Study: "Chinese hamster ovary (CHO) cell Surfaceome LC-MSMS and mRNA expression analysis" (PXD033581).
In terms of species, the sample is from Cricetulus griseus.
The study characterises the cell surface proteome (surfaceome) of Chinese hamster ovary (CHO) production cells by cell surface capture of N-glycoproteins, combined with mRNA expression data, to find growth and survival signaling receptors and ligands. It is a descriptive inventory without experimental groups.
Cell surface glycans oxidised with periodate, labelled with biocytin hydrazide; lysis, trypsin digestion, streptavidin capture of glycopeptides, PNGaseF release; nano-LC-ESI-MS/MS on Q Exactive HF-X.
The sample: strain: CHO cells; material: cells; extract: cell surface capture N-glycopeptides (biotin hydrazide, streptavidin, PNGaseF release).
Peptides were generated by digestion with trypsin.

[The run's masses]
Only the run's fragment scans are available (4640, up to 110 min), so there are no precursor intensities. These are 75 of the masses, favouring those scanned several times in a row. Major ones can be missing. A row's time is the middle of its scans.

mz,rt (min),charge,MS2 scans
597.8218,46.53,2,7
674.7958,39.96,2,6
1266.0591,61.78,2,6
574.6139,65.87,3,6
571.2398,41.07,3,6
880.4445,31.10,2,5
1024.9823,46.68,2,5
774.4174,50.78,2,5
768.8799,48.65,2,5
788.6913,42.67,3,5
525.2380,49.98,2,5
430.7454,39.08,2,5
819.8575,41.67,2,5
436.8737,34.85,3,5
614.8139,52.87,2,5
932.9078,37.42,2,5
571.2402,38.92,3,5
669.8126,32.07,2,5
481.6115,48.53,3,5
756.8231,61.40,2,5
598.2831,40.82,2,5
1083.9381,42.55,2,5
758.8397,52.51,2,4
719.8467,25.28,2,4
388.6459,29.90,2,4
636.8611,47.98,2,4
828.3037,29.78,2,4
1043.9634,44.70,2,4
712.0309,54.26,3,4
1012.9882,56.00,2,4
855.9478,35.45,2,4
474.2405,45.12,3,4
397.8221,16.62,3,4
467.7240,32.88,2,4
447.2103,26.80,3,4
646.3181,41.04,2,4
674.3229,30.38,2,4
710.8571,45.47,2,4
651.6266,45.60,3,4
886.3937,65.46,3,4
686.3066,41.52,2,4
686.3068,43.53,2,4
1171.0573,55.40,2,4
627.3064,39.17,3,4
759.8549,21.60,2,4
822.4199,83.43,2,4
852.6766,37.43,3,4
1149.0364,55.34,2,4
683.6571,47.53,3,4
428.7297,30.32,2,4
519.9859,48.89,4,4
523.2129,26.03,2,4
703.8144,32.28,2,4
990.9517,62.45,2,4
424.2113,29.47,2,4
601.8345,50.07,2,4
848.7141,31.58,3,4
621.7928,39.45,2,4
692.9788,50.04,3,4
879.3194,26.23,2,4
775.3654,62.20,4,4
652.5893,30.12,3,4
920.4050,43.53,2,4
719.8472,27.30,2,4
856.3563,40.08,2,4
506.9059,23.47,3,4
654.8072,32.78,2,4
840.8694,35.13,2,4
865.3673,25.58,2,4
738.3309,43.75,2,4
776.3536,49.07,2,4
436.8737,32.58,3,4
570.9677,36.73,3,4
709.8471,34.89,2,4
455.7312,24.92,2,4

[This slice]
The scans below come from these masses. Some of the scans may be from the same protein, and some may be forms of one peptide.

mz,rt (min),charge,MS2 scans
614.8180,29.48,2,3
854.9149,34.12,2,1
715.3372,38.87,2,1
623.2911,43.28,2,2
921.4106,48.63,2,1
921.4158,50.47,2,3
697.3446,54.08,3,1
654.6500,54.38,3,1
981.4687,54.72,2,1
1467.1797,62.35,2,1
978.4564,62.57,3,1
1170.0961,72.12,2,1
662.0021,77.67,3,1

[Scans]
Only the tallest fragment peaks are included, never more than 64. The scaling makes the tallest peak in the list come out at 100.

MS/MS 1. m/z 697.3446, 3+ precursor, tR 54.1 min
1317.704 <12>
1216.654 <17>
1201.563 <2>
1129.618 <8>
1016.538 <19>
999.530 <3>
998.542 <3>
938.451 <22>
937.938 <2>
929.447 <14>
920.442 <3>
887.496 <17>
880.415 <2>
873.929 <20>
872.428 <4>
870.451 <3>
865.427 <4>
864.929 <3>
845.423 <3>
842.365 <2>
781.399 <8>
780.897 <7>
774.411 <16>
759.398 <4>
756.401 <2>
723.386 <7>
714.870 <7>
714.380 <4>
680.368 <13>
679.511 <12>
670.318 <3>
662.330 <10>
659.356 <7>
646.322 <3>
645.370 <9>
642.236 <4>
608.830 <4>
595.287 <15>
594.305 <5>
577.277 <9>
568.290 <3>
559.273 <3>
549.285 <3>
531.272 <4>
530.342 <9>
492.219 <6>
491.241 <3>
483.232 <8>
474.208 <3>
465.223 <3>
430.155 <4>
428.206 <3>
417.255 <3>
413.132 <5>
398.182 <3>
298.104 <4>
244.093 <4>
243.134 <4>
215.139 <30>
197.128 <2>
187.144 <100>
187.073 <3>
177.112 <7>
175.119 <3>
First choice: TLEGEN(+0.98)QTSLEIEDLNRK 98%
Peak labels:
187.144 → a2
215.139 → b2
938.451 → y16 2+
873.929 → y15 2+
1016.538 → y8
887.496 → y7
1216.654 → y10
774.411 → y6
929.447 → y16-H2O 2+
1317.704 → y11
645.370 → y5
530.342 → y4
1129.618 → y9
781.399 → y13 2+ isotope
714.870 → y12-NH3 2+
780.897 → y13 2+
723.386 → y12 2+
659.356 → y11 2+
865.427 → y15-H2O 2+ isotope
243.134 → internal LE
244.093 → internal N(+0.98)Q
608.830 → y10 2+
714.380 → y12-H2O 2+
430.155 → internal GEN(+0.98)Q
187.073 → internal EG
417.255 → y3
845.423 → y14 2+
864.929 → y15-H2O 2+
756.401 → y6-H2O
197.128 → b2-H2O

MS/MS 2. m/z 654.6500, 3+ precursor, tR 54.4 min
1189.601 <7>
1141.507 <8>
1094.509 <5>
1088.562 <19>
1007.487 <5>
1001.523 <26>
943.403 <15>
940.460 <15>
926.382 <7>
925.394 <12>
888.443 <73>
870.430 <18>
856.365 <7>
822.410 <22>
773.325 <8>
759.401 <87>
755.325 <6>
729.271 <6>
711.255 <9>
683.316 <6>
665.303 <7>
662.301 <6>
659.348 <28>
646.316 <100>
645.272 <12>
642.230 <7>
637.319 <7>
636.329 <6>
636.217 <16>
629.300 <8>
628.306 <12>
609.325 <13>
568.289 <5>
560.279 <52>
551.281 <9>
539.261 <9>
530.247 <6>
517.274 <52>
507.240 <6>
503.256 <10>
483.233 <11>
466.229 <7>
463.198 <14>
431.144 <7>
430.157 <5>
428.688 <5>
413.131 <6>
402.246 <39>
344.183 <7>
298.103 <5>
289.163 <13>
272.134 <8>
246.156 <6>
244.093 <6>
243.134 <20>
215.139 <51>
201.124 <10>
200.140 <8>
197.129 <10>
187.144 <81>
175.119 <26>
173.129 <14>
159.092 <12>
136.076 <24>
Compared with scan 1, the neutral mass is about 128.08 Da lighter. The peaks in common include scan 1's b2. Shifted by that mass: scan 1's y3 to 289.163 (y2 here), y5 to 517.274 (y4 here), y6 to 646.316 (y5 here), y7 to 759.401 (y6 here), y8 to 888.443 (y7 here).
First choice: TLEGEN(+0.98)QTSLEIEDLNR 98%
Peak labels:
646.316 → y5
759.401 → y6
187.144 → a2
888.443 → y7
517.274 → y4
215.139 → b2
402.246 → y3
175.119 → y1
1001.523 → y8
243.134 → internal LE
1088.562 → y9
870.430 → y7-H2O
943.403 → b9-H2O
173.129 → internal SL-CO
289.163 → y2
628.306 → y5-H2O
645.272 → b6
201.124 → internal SL
197.129 → b2-H2O
272.134 → y2-NH3
773.325 → b7
344.183 → b3
856.365 → b8-H2O
1189.601 → y10
431.144 → internal EGEN(+0.98)
755.325 → b7-H2O
530.247 → b5
244.093 → internal N(+0.98)Q
430.157 → internal GEN(+0.98)Q

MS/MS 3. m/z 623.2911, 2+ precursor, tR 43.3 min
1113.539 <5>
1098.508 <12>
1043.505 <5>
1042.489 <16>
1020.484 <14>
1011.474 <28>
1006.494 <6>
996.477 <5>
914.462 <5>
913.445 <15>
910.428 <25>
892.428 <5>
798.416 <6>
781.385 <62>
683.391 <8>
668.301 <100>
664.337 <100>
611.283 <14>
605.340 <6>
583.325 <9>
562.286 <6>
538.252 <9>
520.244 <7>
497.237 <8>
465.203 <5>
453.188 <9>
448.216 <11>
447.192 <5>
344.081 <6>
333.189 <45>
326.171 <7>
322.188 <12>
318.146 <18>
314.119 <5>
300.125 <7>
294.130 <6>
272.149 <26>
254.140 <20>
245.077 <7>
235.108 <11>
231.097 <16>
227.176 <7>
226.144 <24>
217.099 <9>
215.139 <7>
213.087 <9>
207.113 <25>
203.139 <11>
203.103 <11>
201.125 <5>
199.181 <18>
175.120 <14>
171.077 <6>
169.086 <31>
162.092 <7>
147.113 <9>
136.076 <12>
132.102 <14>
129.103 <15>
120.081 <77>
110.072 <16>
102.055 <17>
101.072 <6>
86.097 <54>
First choice: FSTELGYN(+0.98)GTR 99%
Peak labels:
668.301 → y6
120.081 → immonium F
781.385 → y7
86.097 → immonium L/I
333.189 → y3
1011.474 → y9
910.428 → y8
207.113 → a2
318.146 → b3-H2O
102.055 → immonium E
231.097 → internal TE
611.283 → y5
175.120 → y1
136.076 → immonium Y
1098.508 → y10
235.108 → b2
203.103 → internal TE-CO
448.216 → y4
213.087 → internal TE-H2O
217.099 → b2-H2O
497.237 → y9-H2O 2+
447.192 → b4-H2O
465.203 → b4

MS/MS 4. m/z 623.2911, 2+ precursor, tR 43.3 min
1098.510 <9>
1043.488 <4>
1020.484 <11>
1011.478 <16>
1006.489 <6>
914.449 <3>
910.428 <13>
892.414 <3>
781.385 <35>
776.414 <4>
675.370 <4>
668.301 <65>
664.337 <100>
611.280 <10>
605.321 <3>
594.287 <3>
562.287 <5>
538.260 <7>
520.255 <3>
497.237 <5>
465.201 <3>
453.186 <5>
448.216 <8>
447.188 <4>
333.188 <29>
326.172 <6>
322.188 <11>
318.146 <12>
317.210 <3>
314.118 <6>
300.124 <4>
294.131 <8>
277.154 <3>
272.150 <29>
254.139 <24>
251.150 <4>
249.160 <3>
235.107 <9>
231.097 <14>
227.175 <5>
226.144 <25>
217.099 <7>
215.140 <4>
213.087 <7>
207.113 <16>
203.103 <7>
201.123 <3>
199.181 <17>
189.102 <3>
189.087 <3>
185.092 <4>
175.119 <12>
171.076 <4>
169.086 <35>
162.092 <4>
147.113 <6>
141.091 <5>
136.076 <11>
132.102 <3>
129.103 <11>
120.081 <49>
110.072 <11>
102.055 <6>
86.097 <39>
Same precursor as scan 3 and at about the same time. Recurring here: that scan's y3, y4, y5, y6, y7, y8, y9 and y10.
First choice: FSTELGYN(+0.98)GTR 99%
Peak labels:
668.301 → y6
120.081 → immonium F
86.097 → immonium L/I
781.385 → y7
333.188 → y3
207.113 → a2
1011.478 → y9
231.097 → internal TE
910.428 → y8
318.146 → b3-H2O
175.119 → y1
136.076 → immonium Y
611.280 → y5
1098.510 → y10
235.107 → b2
448.216 → y4
217.099 → b2-H2O
203.103 → internal TE-CO
213.087 → internal TE-H2O
102.055 → immonium E
497.237 → y9-H2O 2+
447.188 → b4-H2O
171.076 → internal ST-H2O
892.414 → y8-H2O
465.201 → b4
189.087 → internal ST

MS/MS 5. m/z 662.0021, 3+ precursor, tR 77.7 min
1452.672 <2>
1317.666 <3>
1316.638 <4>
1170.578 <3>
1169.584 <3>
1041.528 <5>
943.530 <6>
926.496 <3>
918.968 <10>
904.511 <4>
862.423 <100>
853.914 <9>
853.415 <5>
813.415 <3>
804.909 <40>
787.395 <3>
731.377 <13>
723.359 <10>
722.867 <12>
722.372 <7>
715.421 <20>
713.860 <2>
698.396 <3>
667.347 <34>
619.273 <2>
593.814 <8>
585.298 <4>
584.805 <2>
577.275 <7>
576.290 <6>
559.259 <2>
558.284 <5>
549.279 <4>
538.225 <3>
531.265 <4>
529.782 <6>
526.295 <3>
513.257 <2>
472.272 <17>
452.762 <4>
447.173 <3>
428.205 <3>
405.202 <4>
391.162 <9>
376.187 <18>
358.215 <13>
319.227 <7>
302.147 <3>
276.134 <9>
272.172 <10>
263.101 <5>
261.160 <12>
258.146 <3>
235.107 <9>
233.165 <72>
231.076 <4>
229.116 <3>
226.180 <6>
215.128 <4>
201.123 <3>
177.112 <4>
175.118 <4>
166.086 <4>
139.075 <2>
First choice: FIDFQFQDLN(+0.98)SSLRPR 99%
Peak labels:
862.423 → y14 2+
233.165 → a2
804.909 → y13 2+
667.347 → y11 2+
715.421 → y6
376.187 → b3
472.272 → y8 2+
731.377 → y12 2+
358.215 → y6 2+
722.867 → y12-NH3 2+
261.160 → b2
918.968 → y15 2+
272.172 → y2
235.107 → internal DF-CO
853.914 → y14-NH3 2+
276.134 → internal FQ
391.162 → internal DFQ
593.814 → y10 2+
722.372 → y12-H2O 2+
529.782 → y9 2+
943.530 → y8
263.101 → internal DF
853.415 → y14-H2O 2+
1041.528 → y9-NH3
175.118 → y1
585.298 → y10-NH3 2+
698.396 → y6-NH3
813.415 → y7-NH3
229.116 → internal ID
201.123 → internal SL
1170.578 → y10-NH3 isotope
1169.584 → y10-NH3
584.805 → y10-H2O 2+

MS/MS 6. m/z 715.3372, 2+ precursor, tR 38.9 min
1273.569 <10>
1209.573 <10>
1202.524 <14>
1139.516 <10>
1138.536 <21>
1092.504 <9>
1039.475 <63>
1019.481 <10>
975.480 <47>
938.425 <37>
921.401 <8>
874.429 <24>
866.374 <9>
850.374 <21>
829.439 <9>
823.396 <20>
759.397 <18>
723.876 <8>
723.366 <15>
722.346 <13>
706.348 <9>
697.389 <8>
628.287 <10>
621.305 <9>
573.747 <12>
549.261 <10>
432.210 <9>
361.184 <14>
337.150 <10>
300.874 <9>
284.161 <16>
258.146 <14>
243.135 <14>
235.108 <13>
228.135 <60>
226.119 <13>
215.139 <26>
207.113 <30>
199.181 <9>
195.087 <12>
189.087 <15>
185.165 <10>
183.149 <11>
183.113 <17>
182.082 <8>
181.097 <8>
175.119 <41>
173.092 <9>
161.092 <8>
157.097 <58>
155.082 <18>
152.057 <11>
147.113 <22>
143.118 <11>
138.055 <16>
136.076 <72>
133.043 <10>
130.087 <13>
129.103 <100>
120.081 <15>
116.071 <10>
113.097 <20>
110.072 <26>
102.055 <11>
First choice: GVAYTN(+0.98)TTM(+15.99)LGER 99%
Peak labels:
129.103 → a2
136.076 → immonium Y
1039.475 → y9
228.135 → b3
157.097 → b2
975.480 → y9-CH4SO
175.119 → y1
938.425 → y8
207.113 → internal AY-CO
874.429 → y8-CH4SO
1138.536 → y10-CH4SO
823.396 → y7
759.397 → y7-CH4SO
361.184 → y3
1202.524 → y10
722.346 → y6
235.108 → internal AY
102.055 → immonium E
1273.569 → y11
628.287 → y11-H2O 2+
1209.573 → y11-CH4SO
621.305 → y5
921.401 → y8-NH3

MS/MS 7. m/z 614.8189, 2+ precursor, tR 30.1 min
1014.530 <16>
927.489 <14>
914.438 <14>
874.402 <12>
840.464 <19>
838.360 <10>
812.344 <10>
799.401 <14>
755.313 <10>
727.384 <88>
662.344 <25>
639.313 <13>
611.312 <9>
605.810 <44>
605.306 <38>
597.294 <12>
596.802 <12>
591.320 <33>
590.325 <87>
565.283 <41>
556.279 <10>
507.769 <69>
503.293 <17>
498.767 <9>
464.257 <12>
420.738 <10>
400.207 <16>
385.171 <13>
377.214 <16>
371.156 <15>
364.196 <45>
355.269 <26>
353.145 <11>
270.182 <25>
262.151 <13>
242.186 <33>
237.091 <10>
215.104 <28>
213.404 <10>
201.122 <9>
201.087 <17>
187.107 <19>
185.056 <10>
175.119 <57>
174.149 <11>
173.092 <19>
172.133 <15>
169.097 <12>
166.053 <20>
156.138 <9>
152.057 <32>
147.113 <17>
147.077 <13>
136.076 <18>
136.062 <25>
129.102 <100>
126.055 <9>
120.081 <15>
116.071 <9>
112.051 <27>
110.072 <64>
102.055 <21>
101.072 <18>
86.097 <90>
First choice: VN(+0.98)SSLHSQISR 99%
Peak labels:
86.097 → immonium L/I
727.384 → y6
590.325 → y5
507.769 → y9 2+
110.072 → immonium H
175.119 → y1
364.196 → y6 2+
605.810 → p-H2O 2+
565.283 → y10 2+
215.104 → b2
187.107 → a2
840.464 → y7
101.072 → immonium Q
503.293 → y4
1014.530 → y9
371.156 → b4-H2O
639.313 → b6
262.151 → y2
464.257 → y8 2+
420.738 → y7 2+
556.279 → y10-H2O 2+
498.767 → y9-H2O 2+
611.312 → a6
201.122 → internal SL

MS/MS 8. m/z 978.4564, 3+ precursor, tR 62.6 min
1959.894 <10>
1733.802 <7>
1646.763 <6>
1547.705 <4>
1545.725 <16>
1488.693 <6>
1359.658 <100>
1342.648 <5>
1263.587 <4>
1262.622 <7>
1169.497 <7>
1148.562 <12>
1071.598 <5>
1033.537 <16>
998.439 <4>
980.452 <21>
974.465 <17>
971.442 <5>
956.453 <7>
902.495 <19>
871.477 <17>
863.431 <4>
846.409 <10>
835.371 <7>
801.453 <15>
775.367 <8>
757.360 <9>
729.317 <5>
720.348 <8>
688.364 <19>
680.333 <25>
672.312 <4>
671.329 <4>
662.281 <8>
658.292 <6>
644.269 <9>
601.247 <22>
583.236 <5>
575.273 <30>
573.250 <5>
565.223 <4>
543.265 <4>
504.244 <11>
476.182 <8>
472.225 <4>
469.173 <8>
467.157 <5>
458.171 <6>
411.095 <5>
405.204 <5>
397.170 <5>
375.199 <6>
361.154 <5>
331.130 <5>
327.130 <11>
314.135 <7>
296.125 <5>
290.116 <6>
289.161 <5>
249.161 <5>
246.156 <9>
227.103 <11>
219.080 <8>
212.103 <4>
First choice: M(+15.99)AAAN(+0.98)VSIAQPESTGEPNN(+0.98)MTLLAEEAR 98%
Peak labels:
1359.658 → y12
575.273 → y5
680.333 → y12 2+
601.247 → internal PESTGE
980.452 → y18 2+
902.495 → y8
688.364 → y6
974.465 → b10
1545.725 → y14
1033.537 → y9
801.453 → y7
1148.562 → y10
327.130 → internal PNN(+0.98)
227.103 → internal PE
504.244 → y4
1959.894 → y18
846.409 → b9
644.269 → b7-H2O
757.360 → b8-H2O
246.156 → y2
476.182 → b5
775.367 → b8
662.281 → b7
219.080 → b2
1733.802 → y16
314.135 → internal PES
956.453 → b10-H2O
458.171 → b5-H2O
375.199 → y3
290.116 → b3
1646.763 → y15
1488.693 → y13
971.442 → y18-H2O 2+
296.125 → internal PES-H2O
361.154 → b4
212.103 → internal PN

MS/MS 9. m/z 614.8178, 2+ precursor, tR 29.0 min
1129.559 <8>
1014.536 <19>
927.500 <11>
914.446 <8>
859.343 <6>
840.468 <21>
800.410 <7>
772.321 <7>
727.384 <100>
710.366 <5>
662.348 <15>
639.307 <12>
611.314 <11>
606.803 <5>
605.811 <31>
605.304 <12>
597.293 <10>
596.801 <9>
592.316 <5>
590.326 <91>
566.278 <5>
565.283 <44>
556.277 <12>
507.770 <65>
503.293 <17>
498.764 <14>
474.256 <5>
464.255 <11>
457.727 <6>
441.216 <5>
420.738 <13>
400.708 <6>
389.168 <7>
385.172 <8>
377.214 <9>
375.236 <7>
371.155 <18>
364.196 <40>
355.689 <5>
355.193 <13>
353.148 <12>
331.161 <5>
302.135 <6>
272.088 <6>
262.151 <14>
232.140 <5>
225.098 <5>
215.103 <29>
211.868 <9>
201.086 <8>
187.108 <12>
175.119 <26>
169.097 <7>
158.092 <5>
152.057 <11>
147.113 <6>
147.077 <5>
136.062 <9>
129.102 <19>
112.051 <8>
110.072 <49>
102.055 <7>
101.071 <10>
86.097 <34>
Same precursor as scan 7. The peaks in common include scan 7's y6, y6 2+, y7, y7 2+, y8 2+, y9, y9 2+ and y10 2+.
First choice: VN(+0.98)SSLHSQISR 99%
Peak labels:
727.384 → y6
590.326 → y5
507.770 → y9 2+
110.072 → immonium H
565.283 → y10 2+
364.196 → y6 2+
86.097 → immonium L/I
605.811 → p-H2O 2+
215.103 → b2
175.119 → y1
840.468 → y7
1014.536 → y9
371.155 → b4-H2O
503.293 → y4
498.764 → y9-H2O 2+
262.151 → y2
420.738 → y7 2+
355.193 → y6-H2O 2+
639.307 → b6
187.108 → a2
556.277 → y10-H2O 2+
611.314 → a6
927.500 → y8
464.255 → y8 2+
101.071 → immonium Q
1129.559 → y10
375.236 → y3
389.168 → b4
302.135 → b3
225.098 → internal HS
158.092 → y1-NH3

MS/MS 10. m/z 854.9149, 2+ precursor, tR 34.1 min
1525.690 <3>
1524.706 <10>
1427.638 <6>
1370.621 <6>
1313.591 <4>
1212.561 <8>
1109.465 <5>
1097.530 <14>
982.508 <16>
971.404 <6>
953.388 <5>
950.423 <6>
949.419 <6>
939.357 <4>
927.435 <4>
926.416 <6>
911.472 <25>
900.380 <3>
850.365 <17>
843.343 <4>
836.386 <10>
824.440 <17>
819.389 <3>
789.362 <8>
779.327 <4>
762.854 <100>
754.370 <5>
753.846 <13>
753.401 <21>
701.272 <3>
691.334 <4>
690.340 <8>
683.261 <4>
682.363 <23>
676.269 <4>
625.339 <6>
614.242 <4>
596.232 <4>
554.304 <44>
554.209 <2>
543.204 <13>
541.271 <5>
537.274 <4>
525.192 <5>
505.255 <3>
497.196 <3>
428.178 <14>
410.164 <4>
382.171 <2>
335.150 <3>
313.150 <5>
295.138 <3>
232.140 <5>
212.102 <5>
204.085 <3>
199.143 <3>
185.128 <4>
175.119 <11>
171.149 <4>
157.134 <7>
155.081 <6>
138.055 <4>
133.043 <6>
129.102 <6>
First choice: ALPGGTDN(+0.98)ASAAGAPGPQR 99%
Peak labels:
762.854 → y17 2+
554.304 → y5
911.472 → y10
682.363 → y7
753.401 → y8
824.440 → y9
982.508 → y11
428.178 → internal PGGTD
1097.530 → y12
753.846 → y17-H2O 2+
543.204 → internal PGGTDN(+0.98)
175.119 → y1
1524.706 → y17
1212.561 → y13
157.134 → a2
625.339 → y6
1427.638 → y16
1370.621 → y15
155.081 → internal PG
313.150 → internal PGGT
212.102 → internal PGG
537.274 → y5-NH3
185.128 → b2
1313.591 → y14
819.389 → y18 2+

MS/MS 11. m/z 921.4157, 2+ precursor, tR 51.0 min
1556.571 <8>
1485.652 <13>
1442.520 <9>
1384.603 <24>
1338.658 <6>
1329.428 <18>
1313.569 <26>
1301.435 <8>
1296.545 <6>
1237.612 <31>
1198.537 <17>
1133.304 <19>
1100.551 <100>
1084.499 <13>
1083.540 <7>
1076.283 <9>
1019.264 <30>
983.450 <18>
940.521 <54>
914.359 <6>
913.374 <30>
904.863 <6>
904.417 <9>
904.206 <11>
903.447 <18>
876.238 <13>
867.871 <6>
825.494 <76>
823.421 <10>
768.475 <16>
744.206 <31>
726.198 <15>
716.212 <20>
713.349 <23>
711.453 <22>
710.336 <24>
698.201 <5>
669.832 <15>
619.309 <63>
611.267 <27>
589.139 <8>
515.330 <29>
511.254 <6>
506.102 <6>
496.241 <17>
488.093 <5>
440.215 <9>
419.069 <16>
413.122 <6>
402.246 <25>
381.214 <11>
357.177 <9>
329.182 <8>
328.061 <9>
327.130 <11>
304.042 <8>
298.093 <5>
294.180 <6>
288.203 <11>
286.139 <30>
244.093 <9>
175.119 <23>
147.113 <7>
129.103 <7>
First choice: LGN[+0.9840]ATANNTC[+58.0055]IVDDSFK 85%
Peak labels:
286.139 → b3
611.267 → y5
1313.569 → y11
710.336 → y6
1384.603 → y12
496.241 → y4
1485.652 → y13
381.214 → y3
823.421 → y7
440.215 → b5-H2O
357.177 → b4
329.182 → a4
147.113 → y1
129.103 → y1-H2O
511.254 → b6-H2O
1296.545 → y11-NH3
294.180 → y2

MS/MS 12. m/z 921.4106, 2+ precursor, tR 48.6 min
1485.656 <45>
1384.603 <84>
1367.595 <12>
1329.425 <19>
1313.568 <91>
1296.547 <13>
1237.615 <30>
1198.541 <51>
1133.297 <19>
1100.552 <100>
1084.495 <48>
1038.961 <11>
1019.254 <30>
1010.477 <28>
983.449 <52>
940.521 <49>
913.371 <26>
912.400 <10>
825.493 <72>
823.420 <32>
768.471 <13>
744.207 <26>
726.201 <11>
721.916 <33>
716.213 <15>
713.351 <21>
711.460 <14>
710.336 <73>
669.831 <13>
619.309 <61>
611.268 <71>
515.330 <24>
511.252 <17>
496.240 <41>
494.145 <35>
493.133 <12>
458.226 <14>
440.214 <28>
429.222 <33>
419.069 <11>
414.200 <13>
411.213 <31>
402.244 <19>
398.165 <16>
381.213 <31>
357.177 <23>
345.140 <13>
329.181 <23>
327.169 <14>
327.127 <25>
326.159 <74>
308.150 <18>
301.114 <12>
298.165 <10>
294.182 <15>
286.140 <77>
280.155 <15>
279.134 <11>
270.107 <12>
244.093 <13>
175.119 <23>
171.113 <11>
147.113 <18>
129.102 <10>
Same precursor as scan 11, but 2 min earlier. Recurring here: that scan's y3, y4, y5, y6, y7, y11, y12 and y13.
First choice: LGN[+0.9840]ATANNTC[+58.0055]IVDDSFK 90%
Peak labels:
1313.568 → y11
1384.603 → y12
286.140 → b3
710.336 → y6
611.268 → y5
1485.656 → y13
496.240 → y4
823.420 → y7
381.213 → y3
440.214 → b5-H2O
329.181 → a4
357.177 → b4
147.113 → y1
511.252 → b6-H2O
294.182 → y2
458.226 → b5
345.140 → internal GN[+0.9840]AT
244.093 → internal GN[+0.9840]A
1296.547 → y11-NH3
171.113 → b2
129.102 → y1-H2O

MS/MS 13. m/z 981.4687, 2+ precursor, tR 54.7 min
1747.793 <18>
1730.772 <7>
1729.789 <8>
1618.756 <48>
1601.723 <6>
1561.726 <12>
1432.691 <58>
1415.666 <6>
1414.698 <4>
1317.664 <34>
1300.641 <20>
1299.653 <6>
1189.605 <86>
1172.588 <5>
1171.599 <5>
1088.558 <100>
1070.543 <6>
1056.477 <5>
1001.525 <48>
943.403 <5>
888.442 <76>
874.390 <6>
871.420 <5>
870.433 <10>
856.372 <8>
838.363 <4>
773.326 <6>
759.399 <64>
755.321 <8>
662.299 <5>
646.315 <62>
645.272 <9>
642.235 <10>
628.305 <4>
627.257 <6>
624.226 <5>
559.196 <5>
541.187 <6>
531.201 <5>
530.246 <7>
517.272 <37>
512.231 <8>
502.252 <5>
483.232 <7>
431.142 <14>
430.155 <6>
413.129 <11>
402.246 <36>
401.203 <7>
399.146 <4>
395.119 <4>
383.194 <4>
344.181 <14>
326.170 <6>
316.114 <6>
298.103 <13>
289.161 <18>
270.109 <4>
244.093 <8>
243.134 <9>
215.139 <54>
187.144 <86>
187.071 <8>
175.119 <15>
Same neutral mass as scan 2, at another charge and at about the same time. The peaks in common include scan 2's y3, y4, y5, y6, y7, y8, y9 and y10.
First choice: TLEGEN(+0.98)QTSLEIEDLNR 99%
Peak labels:
1088.558 → y9
1189.605 → y10
187.144 → a2
888.442 → y7
759.399 → y6
646.315 → y5
1432.691 → y12
215.139 → b2
1618.756 → y14
1001.525 → y8
517.272 → y4
402.246 → y3
1317.664 → y11
1300.641 → y11-NH3
1747.793 → y15
289.161 → y2
175.119 → y1
344.181 → b3
431.142 → internal EGEN(+0.98)
298.103 → internal EGE-H2O
1561.726 → y13
870.433 → y7-H2O
645.272 → b6
243.134 → internal LE
187.071 → internal EG
512.231 → b5-H2O
244.093 → internal N(+0.98)Q
755.321 → b7-H2O
856.372 → b8-H2O
1729.789 → y15-H2O
1730.772 → y15-NH3
530.246 → b5
401.203 → b4
1415.666 → y12-NH3
430.155 → internal GEN(+0.98)Q
1299.653 → y11-H2O
1070.543 → y9-H2O
627.257 → b6-H2O
326.170 → b3-H2O
316.114 → internal EGE
1601.723 → y14-NH3
773.326 → b7
1171.599 → y10-H2O
871.420 → y7-NH3
502.252 → a5
1056.477 → b10-H2O
943.403 → b9-H2O
1172.588 → y10-NH3
628.305 → y5-H2O
383.194 → b4-H2O

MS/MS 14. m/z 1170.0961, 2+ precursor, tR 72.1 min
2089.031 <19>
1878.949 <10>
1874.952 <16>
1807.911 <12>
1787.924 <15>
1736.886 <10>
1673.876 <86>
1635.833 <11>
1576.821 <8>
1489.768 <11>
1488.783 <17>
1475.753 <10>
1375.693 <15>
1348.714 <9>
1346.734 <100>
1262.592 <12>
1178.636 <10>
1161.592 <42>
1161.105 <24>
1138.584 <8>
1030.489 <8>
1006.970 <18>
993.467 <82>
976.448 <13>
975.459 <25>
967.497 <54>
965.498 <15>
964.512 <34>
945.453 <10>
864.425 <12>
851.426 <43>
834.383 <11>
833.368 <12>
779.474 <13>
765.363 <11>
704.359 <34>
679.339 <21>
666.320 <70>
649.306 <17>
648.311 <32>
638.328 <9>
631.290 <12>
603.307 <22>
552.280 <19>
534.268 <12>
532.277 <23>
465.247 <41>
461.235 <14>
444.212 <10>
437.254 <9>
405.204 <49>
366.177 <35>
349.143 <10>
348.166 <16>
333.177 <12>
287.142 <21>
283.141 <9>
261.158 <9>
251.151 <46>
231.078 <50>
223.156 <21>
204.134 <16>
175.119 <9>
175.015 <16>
First choice: HLN(+0.98)VSNPTEPATIIFTAAQEGK 99%
Peak labels:
1346.734 → y13
1673.876 → y16
993.467 → b9
666.320 → b6
251.151 → b2
851.426 → y8
1161.592 → p-NH3 2+
465.247 → b4
366.177 → b3
964.512 → y9
704.359 → y7
648.311 → b6-H2O
975.459 → b9-H2O
1161.105 → p-H2O 2+
532.277 → y5
603.307 → y6
223.156 → a2
679.339 → b13-H2O 2+
2089.031 → y20
552.280 → b5
649.306 → b6-NH3
1488.783 → b14
1874.952 → y18
348.166 → b3-H2O
204.134 → y2
1375.693 → b13
1787.924 → y17
461.235 → y4
976.448 → b9-NH3
1262.592 → b12
534.268 → b5-H2O
864.425 → b8
1807.911 → b17
333.177 → y3
834.383 → y8-NH3
1635.833 → b15
1475.753 → y14
1178.636 → y11
444.212 → y4-NH3
1878.949 → b18
1736.886 → b16
261.158 → internal IF
437.254 → a4
638.328 → a6
1576.821 → y15

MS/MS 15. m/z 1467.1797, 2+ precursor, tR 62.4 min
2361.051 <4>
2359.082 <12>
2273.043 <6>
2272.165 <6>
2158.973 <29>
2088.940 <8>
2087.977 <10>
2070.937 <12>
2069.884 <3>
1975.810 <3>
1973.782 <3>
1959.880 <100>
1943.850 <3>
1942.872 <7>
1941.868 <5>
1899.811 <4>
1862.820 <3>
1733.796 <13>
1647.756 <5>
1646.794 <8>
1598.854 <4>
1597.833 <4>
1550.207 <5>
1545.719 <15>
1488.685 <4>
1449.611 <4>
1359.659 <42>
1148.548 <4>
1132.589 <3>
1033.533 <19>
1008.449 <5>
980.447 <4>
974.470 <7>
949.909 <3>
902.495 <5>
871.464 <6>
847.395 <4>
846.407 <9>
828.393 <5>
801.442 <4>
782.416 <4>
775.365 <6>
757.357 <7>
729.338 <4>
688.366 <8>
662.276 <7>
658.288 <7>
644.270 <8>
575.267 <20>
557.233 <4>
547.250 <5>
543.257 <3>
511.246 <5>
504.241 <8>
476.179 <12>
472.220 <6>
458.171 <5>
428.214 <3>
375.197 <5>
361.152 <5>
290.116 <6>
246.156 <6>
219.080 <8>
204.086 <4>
The same neutral mass as scan 8, in a different charge state and at about the same time. The peaks in common include that scan's y10, y12, y13, y14, y15, y16, y18 and y18 2+.
First choice: M(+15.99)AAAN(+0.98)VSIAQPESTGEPNN(+0.98)MTLLAEEAR 95%
Peak labels:
1959.880 → y18
1359.659 → y12
2158.973 → y20
575.267 → y5
1033.533 → y9
1545.719 → y14
1733.796 → y16
2359.082 → b23
2070.937 → y19-NH3
476.179 → b5
2087.977 → y19
846.407 → b9
644.270 → b7-H2O
688.366 → y6
504.241 → y4
219.080 → b2
1646.794 → y15
757.357 → b8-H2O
974.470 → b10
1942.872 → y18-NH3
662.276 → b7
290.116 → b3
246.156 → y2
775.365 → b8
828.393 → b9-H2O
361.152 → b4
511.246 → b6-CH4SO
458.171 → b5-H2O
375.197 → y3
1941.868 → y18-H2O
902.495 → y8
801.442 → y7
980.447 → y18 2+
1148.548 → y10
1488.685 → y13
557.233 → b6-H2O
1862.820 → y17

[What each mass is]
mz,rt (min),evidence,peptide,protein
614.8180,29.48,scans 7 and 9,VN(+0.98)SSLHSQISR,Lamc1
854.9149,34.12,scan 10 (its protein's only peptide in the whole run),ALPGGTDN(+0.98)ASAAGAPGPQR,Nptxr (rests on one peptide)
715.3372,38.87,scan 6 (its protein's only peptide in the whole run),GVAYTN(+0.98)TTM(+15.99)LGER,P2rx5 (rests on one peptide)
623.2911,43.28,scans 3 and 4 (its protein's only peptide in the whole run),FSTELGYN(+0.98)GTR,Slc46a1 (rests on one peptide)
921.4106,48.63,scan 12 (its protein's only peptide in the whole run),LGN[+0.9840]ATANNTC[+58.0055]IVDDSFK,Lpar4 (rests on one peptide)
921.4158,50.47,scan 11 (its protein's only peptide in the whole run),LGN[+0.9840]ATANNTC[+58.0055]IVDDSFK,Lpar4 (rests on one peptide)
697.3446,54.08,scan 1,TLEGEN(+0.98)QTSLEIEDLNRK,Lamc1
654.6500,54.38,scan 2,TLEGEN(+0.98)QTSLEIEDLNR,Lamc1
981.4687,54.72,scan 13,TLEGEN(+0.98)QTSLEIEDLNR,Lamc1
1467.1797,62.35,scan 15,M(+15.99)AAAN(+0.98)VSIAQPESTGEPNN(+0.98)MTLLAEEAR,Lamc1
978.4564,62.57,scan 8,M(+15.99)AAAN(+0.98)VSIAQPESTGEPNN(+0.98)MTLLAEEAR,Lamc1
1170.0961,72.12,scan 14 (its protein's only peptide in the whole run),HLN(+0.98)VSNPTEPATIIFTAAQEGK,Torsin-1A-interacting protein 1 (G3H7J2) (rests on one peptide)
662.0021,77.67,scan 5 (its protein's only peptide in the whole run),FIDFQFQDLN(+0.98)SSLRPR,Lpar4 (rests on one peptide)

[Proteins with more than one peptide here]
- Scans 1, 2, 7, 8, 9, 13 and 15: 4 peptides of Laminin subunit gamma-1 (Lamc1, A0A8C2LYC0). These scans cover residues 1104-1114, 1155-1182 and 1216-1233 of its 1607 residues.
- Scans 5, 11 and 12: 2 peptides of Lysophosphatidic acid receptor 4 (Lpar4, G3ICW4). These scans cover residues 6-38 of its 370 residues.